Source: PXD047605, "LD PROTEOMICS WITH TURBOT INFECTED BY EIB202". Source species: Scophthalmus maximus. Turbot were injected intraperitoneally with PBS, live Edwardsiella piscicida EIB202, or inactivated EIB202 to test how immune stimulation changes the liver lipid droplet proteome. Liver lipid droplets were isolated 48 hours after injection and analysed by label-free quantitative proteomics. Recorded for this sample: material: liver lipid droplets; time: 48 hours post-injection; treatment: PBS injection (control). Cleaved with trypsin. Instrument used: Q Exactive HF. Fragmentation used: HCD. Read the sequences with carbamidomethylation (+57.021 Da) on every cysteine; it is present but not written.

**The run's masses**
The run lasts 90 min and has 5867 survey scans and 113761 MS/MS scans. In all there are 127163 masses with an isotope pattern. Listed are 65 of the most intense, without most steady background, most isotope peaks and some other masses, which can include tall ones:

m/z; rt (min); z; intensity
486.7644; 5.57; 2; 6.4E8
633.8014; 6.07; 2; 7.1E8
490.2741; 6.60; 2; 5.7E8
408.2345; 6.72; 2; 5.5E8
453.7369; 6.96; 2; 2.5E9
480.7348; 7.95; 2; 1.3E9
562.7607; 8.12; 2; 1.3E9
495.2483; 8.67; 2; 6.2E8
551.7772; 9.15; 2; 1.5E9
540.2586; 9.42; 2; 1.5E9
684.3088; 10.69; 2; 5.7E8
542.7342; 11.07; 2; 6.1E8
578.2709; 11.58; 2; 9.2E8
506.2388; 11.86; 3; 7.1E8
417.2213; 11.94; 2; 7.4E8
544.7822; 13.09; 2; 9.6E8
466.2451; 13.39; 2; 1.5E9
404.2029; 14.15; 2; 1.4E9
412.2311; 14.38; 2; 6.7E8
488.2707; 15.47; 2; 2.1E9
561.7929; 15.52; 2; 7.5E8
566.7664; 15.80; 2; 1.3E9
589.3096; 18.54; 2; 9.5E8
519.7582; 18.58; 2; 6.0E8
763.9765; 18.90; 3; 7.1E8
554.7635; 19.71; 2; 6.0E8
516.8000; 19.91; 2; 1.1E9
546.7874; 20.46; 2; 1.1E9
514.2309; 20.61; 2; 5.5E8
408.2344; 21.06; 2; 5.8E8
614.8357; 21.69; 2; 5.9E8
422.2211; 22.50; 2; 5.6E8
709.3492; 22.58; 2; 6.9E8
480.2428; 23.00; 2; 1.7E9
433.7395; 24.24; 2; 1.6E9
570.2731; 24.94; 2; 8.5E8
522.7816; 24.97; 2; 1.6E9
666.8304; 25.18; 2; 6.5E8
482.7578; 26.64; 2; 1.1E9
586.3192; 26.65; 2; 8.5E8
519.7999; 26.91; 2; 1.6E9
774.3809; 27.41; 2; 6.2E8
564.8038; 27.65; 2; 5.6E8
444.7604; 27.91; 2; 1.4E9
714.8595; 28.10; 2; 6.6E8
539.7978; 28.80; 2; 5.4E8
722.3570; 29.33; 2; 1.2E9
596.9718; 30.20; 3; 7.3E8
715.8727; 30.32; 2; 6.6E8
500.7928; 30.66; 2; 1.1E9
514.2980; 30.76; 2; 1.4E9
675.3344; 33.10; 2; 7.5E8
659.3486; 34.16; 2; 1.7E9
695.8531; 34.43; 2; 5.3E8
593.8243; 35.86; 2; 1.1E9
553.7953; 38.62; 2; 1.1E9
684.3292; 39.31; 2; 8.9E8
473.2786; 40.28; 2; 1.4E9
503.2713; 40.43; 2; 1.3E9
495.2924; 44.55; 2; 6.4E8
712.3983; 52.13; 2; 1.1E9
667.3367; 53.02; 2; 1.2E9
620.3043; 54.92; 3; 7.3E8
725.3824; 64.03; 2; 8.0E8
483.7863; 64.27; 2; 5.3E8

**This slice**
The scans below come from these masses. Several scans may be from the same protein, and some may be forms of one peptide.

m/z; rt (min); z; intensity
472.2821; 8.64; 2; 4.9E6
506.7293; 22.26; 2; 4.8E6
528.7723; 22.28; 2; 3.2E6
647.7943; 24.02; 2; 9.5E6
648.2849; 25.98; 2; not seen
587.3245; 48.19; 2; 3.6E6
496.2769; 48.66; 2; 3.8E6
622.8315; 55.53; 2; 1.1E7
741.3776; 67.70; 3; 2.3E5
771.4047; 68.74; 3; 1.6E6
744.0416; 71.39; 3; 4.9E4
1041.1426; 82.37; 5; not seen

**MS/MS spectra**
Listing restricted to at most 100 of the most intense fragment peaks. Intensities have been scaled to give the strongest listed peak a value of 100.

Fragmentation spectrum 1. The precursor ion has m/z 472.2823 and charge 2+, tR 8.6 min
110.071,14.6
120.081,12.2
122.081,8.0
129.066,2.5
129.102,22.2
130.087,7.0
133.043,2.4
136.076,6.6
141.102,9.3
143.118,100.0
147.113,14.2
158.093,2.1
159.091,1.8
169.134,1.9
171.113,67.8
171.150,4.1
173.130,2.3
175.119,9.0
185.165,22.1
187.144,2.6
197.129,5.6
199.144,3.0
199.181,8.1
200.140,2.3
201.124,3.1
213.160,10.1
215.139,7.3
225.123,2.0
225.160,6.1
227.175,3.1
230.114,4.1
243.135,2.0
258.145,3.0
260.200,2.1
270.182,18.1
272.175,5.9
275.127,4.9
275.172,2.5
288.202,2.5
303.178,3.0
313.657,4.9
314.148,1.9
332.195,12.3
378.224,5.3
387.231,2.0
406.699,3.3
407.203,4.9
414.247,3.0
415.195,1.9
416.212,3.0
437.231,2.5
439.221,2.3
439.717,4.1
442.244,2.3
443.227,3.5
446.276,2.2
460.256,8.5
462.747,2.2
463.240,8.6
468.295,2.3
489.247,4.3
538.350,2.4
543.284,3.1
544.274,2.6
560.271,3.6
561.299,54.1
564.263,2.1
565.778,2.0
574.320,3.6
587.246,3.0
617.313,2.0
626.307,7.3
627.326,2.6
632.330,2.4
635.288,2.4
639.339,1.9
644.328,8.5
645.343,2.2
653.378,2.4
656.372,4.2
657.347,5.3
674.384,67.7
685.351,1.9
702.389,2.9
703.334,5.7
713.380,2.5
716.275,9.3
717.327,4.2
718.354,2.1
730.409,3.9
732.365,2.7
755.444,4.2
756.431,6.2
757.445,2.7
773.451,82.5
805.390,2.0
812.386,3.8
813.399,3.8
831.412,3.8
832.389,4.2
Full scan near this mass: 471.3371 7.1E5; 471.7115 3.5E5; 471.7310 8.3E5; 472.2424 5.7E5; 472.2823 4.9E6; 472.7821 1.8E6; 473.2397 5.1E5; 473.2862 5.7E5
Putative peptide: AVVLTQGQK
Probability: 99%
Source protein: G-protein coupled receptors family 1 profile domain-containing protein (F2P81_000293, A0A6A4TSU2)
Annotation: y1-H2O = 129.10 | y1-NH3 = 130.09 | a2 = 143.12 | y1 = 147.11 | b2 = 171.11 | internal VV-CO = 171.15 | internal VL-CO = 185.17 | internal LT-CO = 187.14 | internal LT-H2O = 197.13 | internal VV = 199.14 | internal VL = 213.16 | internal LT = 215.14 | internal TQ = 230.11 | y2-NH3 = 258.15 | b3 = 270.18 | y2 = 275.17 | internal QGQ = 314.15 | y3 = 332.20 | y7-H2O++ = 378.22 | y7++ = 387.23 | internal TQGQ = 415.20 | y4-H2O = 442.24 | y4-NH3 = 443.23 | y4 = 460.26 | y5-H2O = 543.28 | y5-NH3 = 544.27 | y5 = 561.30 | y6-H2O = 656.37 | y6 = 674.38 | y7-H2O = 755.44 | y7-NH3 = 756.43 | y7 = 773.45

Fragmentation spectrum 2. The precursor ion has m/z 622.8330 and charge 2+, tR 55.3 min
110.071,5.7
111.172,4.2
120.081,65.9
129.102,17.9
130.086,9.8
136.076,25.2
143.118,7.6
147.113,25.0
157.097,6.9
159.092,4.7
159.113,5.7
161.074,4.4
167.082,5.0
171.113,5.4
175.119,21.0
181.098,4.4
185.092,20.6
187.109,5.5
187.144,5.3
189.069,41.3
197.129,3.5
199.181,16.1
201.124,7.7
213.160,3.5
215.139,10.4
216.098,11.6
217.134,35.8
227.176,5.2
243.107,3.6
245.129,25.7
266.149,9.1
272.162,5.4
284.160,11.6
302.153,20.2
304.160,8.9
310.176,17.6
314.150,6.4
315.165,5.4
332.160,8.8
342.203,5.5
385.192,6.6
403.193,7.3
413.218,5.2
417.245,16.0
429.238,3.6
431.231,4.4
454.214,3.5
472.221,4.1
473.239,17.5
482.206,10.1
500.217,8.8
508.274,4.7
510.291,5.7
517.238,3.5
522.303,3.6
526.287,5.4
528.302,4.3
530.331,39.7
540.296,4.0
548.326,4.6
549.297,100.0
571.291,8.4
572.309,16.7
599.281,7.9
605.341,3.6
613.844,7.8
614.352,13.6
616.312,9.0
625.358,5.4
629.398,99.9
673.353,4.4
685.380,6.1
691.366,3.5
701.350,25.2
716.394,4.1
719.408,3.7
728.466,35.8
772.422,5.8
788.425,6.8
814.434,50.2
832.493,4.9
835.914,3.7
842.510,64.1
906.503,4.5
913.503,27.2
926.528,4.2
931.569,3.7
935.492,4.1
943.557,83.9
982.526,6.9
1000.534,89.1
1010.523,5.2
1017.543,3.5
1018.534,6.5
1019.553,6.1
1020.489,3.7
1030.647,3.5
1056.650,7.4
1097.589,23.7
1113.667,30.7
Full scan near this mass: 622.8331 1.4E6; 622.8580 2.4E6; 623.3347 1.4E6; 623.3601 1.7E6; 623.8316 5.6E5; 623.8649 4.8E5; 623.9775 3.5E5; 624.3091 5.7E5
Putative peptide: FPSVLEVYYK
Probability: 99%
Source protein: CEBPZ opposite strand (F2P81_024579, A0A6A4RUK0)
Annotation: F immonium = 120.08 | y1-H2O = 129.10 | y1-NH3 = 130.09 | Y immonium = 136.08 | y1 = 147.11 | internal PS-CO = 157.10 | internal SV-CO = 159.11 | internal PS-H2O = 167.08 | internal PS = 185.09 | internal SV = 187.11 | internal VL = 213.16 | a2 = 217.13 | b2 = 245.13 | internal PSV-H2O = 266.15 | internal PSV = 284.16 | y2 = 310.18 | b3-H2O = 314.15 | b3 = 332.16 | internal VLE = 342.20 | b4-H2O = 413.22 | b4 = 431.23 | y3 = 473.24 | internal PSVLE = 526.29 | y9-H2O++ = 540.30 | y9++ = 549.30 | y4 = 572.31 | internal PSVLEV = 625.36 | b6 = 673.35 | y5 = 701.35 | b7 = 772.42 | y6 = 814.43 | y7 = 913.50 | b8 = 935.49 | y8-H2O = 982.53 | y8 = 1000.53 | y9 = 1097.59
Likely co-fragmented peptide: MGLTNVVLLER/2 at m/z 622.86, with y1 = 175.12 | b2 = 189.07 | b3 = 302.15 | y2 = 304.16 | y3 = 417.25 | y4 = 530.33 | b6 = 616.31 | y5 = 629.40 | y6 = 728.47 | y7 = 842.51 | y8 = 943.56 | y10 = 1113.67

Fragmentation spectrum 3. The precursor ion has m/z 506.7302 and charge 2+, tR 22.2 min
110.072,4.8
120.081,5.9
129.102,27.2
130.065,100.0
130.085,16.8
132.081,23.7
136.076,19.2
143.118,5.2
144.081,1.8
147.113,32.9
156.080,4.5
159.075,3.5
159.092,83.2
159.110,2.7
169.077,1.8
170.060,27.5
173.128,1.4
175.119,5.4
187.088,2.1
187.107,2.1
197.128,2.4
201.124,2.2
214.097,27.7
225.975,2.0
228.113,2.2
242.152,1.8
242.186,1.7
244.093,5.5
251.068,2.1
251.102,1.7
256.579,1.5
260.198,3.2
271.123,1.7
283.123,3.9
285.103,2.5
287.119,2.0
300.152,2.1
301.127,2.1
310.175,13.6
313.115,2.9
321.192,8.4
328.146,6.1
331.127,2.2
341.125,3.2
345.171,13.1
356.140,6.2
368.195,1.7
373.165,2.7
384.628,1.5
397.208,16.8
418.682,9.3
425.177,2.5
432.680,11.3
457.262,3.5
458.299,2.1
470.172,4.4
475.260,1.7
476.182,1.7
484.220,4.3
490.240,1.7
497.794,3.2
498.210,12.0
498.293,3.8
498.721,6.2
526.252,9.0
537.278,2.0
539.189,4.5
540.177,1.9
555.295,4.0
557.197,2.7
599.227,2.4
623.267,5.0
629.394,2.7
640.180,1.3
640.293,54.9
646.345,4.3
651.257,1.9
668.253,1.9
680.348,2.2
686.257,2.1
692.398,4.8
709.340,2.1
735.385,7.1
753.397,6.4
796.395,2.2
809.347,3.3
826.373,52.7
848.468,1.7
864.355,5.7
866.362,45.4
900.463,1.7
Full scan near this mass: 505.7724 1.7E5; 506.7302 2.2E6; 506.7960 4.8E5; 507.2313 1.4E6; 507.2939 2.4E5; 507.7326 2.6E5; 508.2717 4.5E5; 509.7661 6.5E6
Putative peptide: WWNESYK
Probability: 99%
Source protein: G-protein coupled receptors family 1 profile domain-containing protein (F2P81_000293, A0A6A4TSU2)
Annotation: y1-H2O = 129.10 | y1-NH3 = 130.09 | Y immonium = 136.08 | y1 = 147.11 | W immonium = 159.09 | internal NE = 244.09 | internal SY = 251.10 | internal WN = 301.13 | y2 = 310.18 | internal NES-H2O = 313.12 | internal NES = 331.13 | a2 = 345.17 | b2 = 373.17 | y3 = 397.21 | y4 = 526.25 | b4-NH3 = 599.23 | y5-NH3 = 623.27 | y5 = 640.29 | b5-NH3 = 686.26 | y6-NH3 = 809.35 | y6 = 826.37

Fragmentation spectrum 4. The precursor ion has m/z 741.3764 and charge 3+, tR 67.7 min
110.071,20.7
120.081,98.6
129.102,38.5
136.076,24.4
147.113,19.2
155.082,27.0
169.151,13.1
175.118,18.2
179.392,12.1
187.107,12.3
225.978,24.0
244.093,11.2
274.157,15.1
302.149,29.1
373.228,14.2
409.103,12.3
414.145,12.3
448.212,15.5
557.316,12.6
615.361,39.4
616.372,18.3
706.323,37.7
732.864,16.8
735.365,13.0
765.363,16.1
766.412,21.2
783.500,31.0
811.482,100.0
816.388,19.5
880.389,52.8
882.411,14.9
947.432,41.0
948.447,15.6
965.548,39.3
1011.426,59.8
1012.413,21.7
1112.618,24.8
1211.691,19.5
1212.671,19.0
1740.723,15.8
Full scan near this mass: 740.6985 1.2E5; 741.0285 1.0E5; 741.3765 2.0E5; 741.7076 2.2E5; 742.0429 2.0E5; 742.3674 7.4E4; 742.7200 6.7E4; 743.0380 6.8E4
Putative peptide: RPTIFPVPGFVMN(deam)GLM(ox)GSER
Probability: 90%
Source protein: G-protein coupled receptors family 1 profile domain-containing protein (F2P81_000293, A0A6A4TSU2)
Annotation: F immonium = 120.08 | internal PG = 155.08 | y1 = 175.12 | internal PGF = 302.15 | y4 = 448.21 | b5 = 615.36 | y13++ = 706.32 | parent-H2O+++ = 735.37 | y7 = 765.36 | b7 = 811.48 | y8-CH4SO = 816.39 | y8 = 880.39 | b9 = 965.55 | y9 = 1011.43 | b10 = 1112.62 | b11 = 1211.69

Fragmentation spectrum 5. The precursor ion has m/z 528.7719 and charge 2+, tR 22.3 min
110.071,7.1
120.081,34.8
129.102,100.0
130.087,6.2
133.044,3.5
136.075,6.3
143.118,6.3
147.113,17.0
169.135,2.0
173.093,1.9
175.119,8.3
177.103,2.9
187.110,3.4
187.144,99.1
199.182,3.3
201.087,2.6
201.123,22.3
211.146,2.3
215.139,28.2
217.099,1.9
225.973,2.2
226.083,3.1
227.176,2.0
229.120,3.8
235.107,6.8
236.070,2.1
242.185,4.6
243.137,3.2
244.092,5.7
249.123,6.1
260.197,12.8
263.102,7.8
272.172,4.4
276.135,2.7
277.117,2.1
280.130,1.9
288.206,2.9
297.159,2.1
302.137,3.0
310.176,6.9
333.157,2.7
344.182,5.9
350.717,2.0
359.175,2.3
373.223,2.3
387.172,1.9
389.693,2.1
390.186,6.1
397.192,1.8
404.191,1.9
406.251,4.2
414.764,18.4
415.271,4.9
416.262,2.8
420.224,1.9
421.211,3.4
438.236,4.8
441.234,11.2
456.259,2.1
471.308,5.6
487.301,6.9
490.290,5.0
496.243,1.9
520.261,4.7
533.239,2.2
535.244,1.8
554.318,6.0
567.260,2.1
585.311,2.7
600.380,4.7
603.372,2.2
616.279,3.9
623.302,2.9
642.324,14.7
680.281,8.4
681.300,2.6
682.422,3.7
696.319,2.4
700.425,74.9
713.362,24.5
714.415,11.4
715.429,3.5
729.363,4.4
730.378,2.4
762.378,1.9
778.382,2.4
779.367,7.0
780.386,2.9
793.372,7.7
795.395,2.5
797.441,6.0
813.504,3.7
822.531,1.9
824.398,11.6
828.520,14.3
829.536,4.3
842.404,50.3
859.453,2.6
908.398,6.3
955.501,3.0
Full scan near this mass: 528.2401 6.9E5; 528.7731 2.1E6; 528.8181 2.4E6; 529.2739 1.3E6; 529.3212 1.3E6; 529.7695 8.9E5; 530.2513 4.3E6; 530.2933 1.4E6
Putative peptide: TLEAGFQYK
Probability: 99%
Source protein: G-protein coupled receptors family 1 profile domain-containing protein (F2P81_000293, A0A6A4TSU2)
Annotation: F immonium = 120.08 | y1-H2O = 129.10 | y1-NH3 = 130.09 | Y immonium = 136.08 | y1 = 147.11 | a2 = 187.14 | b2 = 215.14 | internal AGF = 276.14 | y2 = 310.18 | internal GFQ = 333.16 | b3 = 344.18 | internal AGFQ = 404.19 | y3-H2O = 420.22 | y3-NH3 = 421.21 | y3 = 438.24 | parent-NH3++ = 520.26 | y5 = 642.32 | y6 = 713.36 | b7-H2O = 729.36 | y7-H2O = 824.40 | y7 = 842.40
Likely co-fragmented peptide: DIKPITEIK/2 at m/z 528.82, with b2 = 229.12 | y2 = 260.20 | y4 = 490.29 | y5 = 603.37 | y6 = 700.43 | b7 = 797.44 | y7 = 828.52

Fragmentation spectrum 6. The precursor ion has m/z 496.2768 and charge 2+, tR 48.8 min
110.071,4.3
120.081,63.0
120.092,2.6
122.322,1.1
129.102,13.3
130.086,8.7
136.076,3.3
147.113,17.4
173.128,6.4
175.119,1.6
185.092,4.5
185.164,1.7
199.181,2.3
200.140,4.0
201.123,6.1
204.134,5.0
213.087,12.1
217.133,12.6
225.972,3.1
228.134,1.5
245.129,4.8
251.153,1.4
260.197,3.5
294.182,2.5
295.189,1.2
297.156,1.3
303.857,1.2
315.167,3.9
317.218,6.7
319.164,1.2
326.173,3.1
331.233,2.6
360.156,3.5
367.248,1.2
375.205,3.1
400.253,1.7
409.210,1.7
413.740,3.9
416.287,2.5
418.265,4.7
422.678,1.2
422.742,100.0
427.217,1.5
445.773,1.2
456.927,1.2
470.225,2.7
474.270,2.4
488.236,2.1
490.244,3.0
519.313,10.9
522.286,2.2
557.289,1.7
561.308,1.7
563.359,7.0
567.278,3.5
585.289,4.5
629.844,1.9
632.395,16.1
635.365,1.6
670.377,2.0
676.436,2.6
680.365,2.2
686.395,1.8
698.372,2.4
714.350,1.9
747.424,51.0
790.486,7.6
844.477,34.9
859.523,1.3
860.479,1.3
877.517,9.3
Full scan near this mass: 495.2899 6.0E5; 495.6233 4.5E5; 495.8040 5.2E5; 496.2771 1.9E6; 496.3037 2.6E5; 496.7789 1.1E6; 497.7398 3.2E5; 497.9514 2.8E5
Putative peptide: FPDLTSALK
Probability: 99%
Source protein: G-protein coupled receptors family 1 profile domain-containing protein (F2P81_000293, A0A6A4TSU2)
Annotation: F immonium = 120.08 | y1-H2O = 129.10 | y1-NH3 = 130.09 | y1 = 147.11 | internal PD-CO = 185.09 | y4-NH3++ = 201.12 | internal PD = 213.09 | a2 = 217.13 | b2 = 245.13 | y5-H2O++ = 251.15 | y2 = 260.20 | internal PDL = 326.17 | y3 = 331.23 | b3 = 360.16 | y4-H2O = 400.25 | y8-H2O++ = 413.74 | y4 = 418.27 | y8++ = 422.74 | internal PDLT = 427.22 | y5 = 519.31 | internal PDLTSA = 585.29 | y6 = 632.40 | b7-H2O = 714.35 | y7 = 747.42 | y8 = 844.48
Likely co-fragmented peptide: LSNIFVIGK/2 at m/z 495.80, with y2 = 204.13 | b3 = 315.17 | y3 = 317.22 | y4 = 416.29 | y5 = 563.36 | y6 = 676.44 | y7 = 790.49 | y8 = 877.52

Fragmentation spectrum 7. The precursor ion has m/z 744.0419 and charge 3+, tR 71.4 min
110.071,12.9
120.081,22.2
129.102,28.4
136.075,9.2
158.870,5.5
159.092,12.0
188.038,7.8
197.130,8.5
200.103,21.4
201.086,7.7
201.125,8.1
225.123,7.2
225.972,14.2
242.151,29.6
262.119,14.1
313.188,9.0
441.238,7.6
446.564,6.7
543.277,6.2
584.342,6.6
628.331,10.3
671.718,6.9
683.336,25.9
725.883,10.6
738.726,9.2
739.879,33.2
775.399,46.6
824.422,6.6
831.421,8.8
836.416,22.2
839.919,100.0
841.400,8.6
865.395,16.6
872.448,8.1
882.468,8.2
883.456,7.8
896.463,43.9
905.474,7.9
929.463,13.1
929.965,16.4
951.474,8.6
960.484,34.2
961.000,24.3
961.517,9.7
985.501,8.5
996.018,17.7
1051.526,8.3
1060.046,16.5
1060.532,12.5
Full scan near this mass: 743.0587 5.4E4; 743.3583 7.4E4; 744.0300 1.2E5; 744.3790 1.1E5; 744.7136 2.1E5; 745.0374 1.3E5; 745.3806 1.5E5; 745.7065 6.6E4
Putative peptide: unassigned

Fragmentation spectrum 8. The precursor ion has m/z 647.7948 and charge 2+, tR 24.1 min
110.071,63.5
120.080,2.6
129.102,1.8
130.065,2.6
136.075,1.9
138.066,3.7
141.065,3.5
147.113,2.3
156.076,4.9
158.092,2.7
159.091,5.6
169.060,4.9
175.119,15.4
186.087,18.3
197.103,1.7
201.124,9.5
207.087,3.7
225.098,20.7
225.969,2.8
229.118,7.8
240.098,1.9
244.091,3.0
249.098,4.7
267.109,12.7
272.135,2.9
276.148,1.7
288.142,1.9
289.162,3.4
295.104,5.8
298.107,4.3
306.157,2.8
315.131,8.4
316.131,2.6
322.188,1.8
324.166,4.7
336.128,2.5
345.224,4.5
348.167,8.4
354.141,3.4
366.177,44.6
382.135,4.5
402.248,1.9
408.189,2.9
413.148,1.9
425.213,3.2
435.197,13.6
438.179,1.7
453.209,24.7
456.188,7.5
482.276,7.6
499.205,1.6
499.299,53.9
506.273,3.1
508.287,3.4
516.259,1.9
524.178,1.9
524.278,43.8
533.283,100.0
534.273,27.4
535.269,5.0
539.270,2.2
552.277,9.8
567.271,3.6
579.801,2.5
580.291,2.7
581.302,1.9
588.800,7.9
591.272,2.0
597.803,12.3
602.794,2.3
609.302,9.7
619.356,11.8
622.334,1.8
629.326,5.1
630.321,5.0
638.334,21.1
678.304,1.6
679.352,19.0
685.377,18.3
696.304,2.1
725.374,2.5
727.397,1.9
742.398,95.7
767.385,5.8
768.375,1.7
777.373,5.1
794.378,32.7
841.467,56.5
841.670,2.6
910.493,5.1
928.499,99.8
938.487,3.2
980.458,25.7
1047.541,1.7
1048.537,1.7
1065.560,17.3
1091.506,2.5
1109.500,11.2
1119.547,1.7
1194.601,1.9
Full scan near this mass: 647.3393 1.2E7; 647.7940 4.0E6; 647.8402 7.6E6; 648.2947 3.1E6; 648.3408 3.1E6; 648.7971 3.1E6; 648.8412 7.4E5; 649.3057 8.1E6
Putative peptide: ANEWDGNYGIR
Probability: 90%
Source protein: CEBPZ opposite strand (F2P81_024579, A0A6A4RUK0)
Annotation: Y immonium = 136.08 | a2 = 158.09 | W immonium = 159.09 | b2-NH3 = 169.06 | y1 = 175.12 | b2 = 186.09 | b3 = 315.13 | y3 = 345.22 | y4 = 508.29 | y5 = 622.33 | y6 = 679.35 | y7 = 794.38 | y8 = 980.46 | y9 = 1109.50

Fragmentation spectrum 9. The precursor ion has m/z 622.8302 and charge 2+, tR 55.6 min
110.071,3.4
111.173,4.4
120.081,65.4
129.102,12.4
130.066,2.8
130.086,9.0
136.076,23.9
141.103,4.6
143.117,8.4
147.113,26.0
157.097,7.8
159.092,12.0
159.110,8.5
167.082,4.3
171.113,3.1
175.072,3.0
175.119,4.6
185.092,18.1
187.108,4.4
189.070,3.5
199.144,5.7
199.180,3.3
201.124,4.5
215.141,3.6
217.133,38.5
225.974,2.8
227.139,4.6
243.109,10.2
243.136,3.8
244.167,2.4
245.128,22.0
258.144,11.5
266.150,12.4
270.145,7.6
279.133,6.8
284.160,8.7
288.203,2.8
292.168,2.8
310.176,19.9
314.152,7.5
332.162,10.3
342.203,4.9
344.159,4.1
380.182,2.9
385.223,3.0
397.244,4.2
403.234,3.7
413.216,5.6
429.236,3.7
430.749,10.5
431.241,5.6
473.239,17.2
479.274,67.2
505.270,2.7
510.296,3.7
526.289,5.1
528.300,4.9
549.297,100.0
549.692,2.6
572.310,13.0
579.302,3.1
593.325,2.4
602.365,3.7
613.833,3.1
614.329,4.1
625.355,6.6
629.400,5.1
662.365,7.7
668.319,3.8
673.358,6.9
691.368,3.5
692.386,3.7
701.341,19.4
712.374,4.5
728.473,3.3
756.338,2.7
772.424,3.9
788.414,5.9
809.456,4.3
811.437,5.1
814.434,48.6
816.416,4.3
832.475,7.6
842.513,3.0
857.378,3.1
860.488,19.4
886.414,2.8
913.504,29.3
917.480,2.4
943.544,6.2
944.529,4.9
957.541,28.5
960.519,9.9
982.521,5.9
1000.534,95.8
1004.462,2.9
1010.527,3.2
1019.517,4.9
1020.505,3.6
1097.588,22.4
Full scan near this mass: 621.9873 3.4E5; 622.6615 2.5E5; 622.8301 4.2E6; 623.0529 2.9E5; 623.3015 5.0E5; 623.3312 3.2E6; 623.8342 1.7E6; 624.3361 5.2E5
The same precursor as scan 2 and at about the same time. The peaks in common include that scan's y2, y3, y4, y6, y7, y8, y9 and y9++.
Putative peptide: FPSVLEVYYK
Probability: 99%
Source protein: CEBPZ opposite strand (F2P81_024579, A0A6A4RUK0)
Annotation: F immonium = 120.08 | y1-H2O = 129.10 | y1-NH3 = 130.09 | Y immonium = 136.08 | y1 = 147.11 | internal PS-CO = 157.10 | internal PS-H2O = 167.08 | internal PS = 185.09 | internal SV = 187.11 | internal LE-CO = 215.14 | a2 = 217.13 | internal LE = 243.14 | b2 = 245.13 | internal PSV-H2O = 266.15 | internal PSV = 284.16 | y2-H2O = 292.17 | y2 = 310.18 | b3-H2O = 314.15 | b3 = 332.16 | internal VLE = 342.20 | internal PSVL = 397.24 | b4-H2O = 413.22 | internal SVLE = 429.24 | y3 = 473.24 | internal PSVLE = 526.29 | y9++ = 549.30 | y4 = 572.31 | parent-H2O++ = 613.83 | parent-H2O++ iso1 = 614.33 | internal PSVLEV = 625.36 | b6 = 673.36 | b7 = 772.42 | y6 = 814.43 | y7 = 913.50 | b8-H2O = 917.48 | y8-H2O = 982.52 | y8 = 1000.53 | y9 = 1097.59

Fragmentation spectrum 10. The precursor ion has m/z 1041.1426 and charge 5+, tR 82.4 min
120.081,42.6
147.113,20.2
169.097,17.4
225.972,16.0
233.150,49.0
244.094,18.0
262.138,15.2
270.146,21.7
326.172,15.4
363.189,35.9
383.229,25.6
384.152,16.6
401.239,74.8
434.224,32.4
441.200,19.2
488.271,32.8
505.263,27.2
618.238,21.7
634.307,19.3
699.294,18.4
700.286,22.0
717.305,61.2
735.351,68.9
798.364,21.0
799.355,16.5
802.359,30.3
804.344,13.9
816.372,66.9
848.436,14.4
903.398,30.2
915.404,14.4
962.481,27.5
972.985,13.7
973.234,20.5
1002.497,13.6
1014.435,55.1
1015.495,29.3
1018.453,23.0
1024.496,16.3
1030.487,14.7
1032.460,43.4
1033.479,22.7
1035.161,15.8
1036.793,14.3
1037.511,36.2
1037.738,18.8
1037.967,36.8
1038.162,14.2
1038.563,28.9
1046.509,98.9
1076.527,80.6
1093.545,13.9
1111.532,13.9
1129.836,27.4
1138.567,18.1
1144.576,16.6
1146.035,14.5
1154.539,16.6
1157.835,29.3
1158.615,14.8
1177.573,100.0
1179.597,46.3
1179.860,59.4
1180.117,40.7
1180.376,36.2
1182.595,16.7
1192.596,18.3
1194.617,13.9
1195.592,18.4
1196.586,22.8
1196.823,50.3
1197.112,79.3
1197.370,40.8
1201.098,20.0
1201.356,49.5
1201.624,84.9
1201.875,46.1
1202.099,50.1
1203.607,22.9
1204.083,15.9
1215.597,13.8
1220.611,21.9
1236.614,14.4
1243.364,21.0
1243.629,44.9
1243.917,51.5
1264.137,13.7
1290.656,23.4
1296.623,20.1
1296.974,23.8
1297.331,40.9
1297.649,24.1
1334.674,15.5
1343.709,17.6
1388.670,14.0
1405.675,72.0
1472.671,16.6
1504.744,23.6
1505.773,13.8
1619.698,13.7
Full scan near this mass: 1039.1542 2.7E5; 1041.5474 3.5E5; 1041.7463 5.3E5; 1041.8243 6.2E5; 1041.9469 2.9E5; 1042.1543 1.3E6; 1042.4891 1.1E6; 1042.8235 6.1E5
Putative peptide: no peptide assigned
Seems to contain ions of: NESASEVVSEPLDDFVDLTNNITEAATDK/3 at m/z 1041.82, with y1 = 147.11 | b2 = 244.09 | y2 = 262.14 | y3 = 363.19 | y4 = 434.22 | y5 = 505.26 | b6 = 618.24 | y6 = 634.31 | b7 = 717.31 | y7 = 735.35 | b8 = 816.37 | y8 = 848.44 | y9 = 962.48 | y10 = 1076.53 | y11 = 1177.57 | y12 = 1290.66 | y13 = 1405.68 | y14 = 1504.74 | b15 = 1619.70

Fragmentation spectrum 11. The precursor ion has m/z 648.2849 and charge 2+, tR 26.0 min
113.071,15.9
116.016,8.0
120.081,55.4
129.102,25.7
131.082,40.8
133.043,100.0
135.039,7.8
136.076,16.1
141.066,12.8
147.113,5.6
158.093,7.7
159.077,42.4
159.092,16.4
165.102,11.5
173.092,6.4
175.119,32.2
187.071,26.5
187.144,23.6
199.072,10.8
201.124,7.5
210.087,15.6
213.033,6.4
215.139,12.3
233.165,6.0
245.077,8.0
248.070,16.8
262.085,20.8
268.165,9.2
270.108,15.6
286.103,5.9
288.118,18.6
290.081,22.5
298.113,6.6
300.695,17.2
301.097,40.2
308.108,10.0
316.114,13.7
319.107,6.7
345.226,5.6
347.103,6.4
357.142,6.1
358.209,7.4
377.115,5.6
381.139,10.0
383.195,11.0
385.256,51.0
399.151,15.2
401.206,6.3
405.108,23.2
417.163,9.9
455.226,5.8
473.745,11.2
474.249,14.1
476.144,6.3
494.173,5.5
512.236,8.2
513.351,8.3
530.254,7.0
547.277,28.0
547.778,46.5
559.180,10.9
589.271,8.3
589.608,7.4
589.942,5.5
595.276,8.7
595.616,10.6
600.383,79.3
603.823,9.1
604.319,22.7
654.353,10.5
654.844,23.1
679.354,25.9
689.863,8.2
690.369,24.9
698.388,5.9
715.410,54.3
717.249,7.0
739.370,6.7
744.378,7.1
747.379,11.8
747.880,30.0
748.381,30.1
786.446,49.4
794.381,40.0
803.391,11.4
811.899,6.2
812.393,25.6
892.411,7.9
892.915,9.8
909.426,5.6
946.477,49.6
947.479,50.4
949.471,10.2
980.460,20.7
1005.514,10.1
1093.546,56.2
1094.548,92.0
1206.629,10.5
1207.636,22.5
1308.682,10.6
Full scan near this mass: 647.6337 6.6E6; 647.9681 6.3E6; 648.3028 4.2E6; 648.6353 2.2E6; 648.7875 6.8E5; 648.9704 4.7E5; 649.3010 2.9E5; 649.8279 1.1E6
Against scan 8, this peptide measures about 0.98 Da heavier. The peaks in common include scan 8's y1, y3, y6, y7 and y8. Shifted by that mass: that scan's b2 to 187.07, b3 to 316.11.
Putative peptide: AN(deam)EWDGNYGIR
Probability: 85%
Source protein: CEBPZ opposite strand (F2P81_024579, A0A6A4RUK0)
Annotation: Y immonium = 136.08 | y1-NH3 = 158.09 | a2 = 159.08 | W immonium = 159.09 | y1 = 175.12 | b2 = 187.07 | a3 = 288.12 | b3 = 316.11 | y3 = 345.23 | y6 = 679.35 | y7 = 794.38 | y8 = 980.46

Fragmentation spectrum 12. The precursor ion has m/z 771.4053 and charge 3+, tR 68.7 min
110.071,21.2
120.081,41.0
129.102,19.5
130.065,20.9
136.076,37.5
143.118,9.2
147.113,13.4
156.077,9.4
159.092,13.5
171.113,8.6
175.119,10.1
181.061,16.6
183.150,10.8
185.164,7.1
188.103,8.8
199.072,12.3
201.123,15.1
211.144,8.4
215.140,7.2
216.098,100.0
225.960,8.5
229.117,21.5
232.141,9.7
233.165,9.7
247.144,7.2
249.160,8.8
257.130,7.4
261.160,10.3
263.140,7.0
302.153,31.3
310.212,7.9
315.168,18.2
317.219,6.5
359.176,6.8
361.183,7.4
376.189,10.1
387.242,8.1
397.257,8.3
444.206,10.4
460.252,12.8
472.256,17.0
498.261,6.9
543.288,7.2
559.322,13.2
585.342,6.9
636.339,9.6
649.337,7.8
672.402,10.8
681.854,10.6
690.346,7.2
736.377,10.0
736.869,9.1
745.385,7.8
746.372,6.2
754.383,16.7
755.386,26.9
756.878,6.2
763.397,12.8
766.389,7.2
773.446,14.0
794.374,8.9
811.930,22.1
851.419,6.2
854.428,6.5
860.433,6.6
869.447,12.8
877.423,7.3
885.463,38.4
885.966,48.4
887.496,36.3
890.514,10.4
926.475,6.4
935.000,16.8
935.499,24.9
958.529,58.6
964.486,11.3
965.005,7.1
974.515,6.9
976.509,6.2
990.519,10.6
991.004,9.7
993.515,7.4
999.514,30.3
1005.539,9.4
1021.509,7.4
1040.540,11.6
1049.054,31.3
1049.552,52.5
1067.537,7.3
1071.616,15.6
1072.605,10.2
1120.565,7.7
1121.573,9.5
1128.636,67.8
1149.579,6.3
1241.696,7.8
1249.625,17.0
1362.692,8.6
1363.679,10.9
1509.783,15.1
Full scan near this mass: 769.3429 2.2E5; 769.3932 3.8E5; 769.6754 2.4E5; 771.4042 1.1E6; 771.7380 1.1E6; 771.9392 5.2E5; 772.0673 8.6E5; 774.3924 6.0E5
Putative peptide: no confident match
Seems to contain ions of: LGMLGLANTLVVEGR/2 at m/z 771.94, with b2 = 171.11 | y1 = 175.12 | y2 = 232.14 | b3 = 302.15 | y3 = 361.18 | y4 = 460.25 | b5 = 472.26 | y5 = 559.32 | b6 = 585.34 | y6 = 672.40 | y7 = 773.45 | y8 = 887.50 | y9 = 958.53 | y10 = 1071.62 | y11 = 1128.64

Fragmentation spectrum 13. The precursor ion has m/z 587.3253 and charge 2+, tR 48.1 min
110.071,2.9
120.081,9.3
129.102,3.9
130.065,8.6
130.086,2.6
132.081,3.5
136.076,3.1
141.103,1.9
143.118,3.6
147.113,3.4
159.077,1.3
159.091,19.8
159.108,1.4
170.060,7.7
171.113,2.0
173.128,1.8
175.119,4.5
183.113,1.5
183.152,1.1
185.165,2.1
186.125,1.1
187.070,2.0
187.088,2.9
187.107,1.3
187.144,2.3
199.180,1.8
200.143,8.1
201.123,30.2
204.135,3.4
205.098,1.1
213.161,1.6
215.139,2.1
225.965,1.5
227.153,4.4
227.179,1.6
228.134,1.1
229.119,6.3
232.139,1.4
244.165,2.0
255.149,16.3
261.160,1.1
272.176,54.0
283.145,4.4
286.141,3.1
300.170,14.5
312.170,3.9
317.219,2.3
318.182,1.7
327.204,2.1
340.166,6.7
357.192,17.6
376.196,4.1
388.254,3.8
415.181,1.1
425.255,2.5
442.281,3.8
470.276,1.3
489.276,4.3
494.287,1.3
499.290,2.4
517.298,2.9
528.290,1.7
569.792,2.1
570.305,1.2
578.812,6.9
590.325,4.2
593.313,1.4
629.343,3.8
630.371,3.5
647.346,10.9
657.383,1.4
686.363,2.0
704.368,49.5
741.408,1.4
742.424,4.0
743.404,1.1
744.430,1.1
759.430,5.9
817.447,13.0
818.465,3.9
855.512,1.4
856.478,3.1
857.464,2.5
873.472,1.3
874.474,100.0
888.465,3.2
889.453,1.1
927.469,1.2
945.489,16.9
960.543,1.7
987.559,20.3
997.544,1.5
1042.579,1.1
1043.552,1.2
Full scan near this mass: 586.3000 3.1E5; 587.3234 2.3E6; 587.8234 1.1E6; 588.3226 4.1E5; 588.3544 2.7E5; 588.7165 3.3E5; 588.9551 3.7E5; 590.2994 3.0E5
Putative peptide: WLGLGGTLGSGR
Probability: 99%
Source protein: G-protein coupled receptors family 1 profile domain-containing protein (F2P81_000293, A0A6A4TSU2)
Annotation: internal LG-CO = 143.12 | internal GT = 159.08 | W immonium = 159.09 | internal LG = 171.11 | y1 = 175.12 | internal TL-CO = 187.14 | internal TL = 215.14 | internal GLG = 228.13 | y2 = 232.14 | a2 = 272.18 | b2 = 300.17 | b3 = 357.19 | y4 = 376.20 | a4 = 442.28 | b4 = 470.28 | y5 = 489.28 | y11++ = 494.29 | parent-NH3++ = 578.81 | y6 = 590.33 | y7-H2O = 629.34 | y7 = 647.35 | y8-H2O = 686.36 | y8 = 704.37 | y9 = 817.45 | y10 = 874.47 | y11 = 987.56

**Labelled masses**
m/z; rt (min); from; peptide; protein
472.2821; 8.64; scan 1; AVVLTQGQK; G-protein coupled receptors family 1 profile domain-containing protein (A0A6A4TSU2)
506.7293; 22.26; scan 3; WWNESYK; G-protein coupled receptors family 1 profile domain-containing protein (A0A6A4TSU2)
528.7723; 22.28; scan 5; TLEAGFQYK; G-protein coupled receptors family 1 profile domain-containing protein (A0A6A4TSU2)
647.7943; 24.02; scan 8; ANEWDGNYGIR; CEBPZ opposite strand (A0A6A4RUK0)
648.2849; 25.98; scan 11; AN(deam)EWDGNYGIR; CEBPZ opposite strand (A0A6A4RUK0)
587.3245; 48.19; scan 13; WLGLGGTLGSGR; G-protein coupled receptors family 1 profile domain-containing protein (A0A6A4TSU2)
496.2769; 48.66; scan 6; FPDLTSALK; G-protein coupled receptors family 1 profile domain-containing protein (A0A6A4TSU2)
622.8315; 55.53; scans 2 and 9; FPSVLEVYYK; CEBPZ opposite strand (A0A6A4RUK0)
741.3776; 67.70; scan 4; RPTIFPVPGFVMN(deam)GLM(ox)GSER; G-protein coupled receptors family 1 profile domain-containing protein (A0A6A4TSU2)
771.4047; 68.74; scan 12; unlabelled; -
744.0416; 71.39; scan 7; unlabelled; -
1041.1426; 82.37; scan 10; unlabelled; -

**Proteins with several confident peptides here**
- Scans 1, 3, 4, 5, 6 and 13: 6 peptides of G-protein coupled receptors family 1 profile domain-containing protein (F2P81_000293, A0A6A4TSU2). These scans cover residues 390-396, 500-511, 568-596 and 602-619 of its 624 residues.
- Scans 2, 8, 9 and 11: 2 peptides of CEBPZ opposite strand (F2P81_024579, A0A6A4RUK0). These scans cover residues 36-56 of its 68 residues.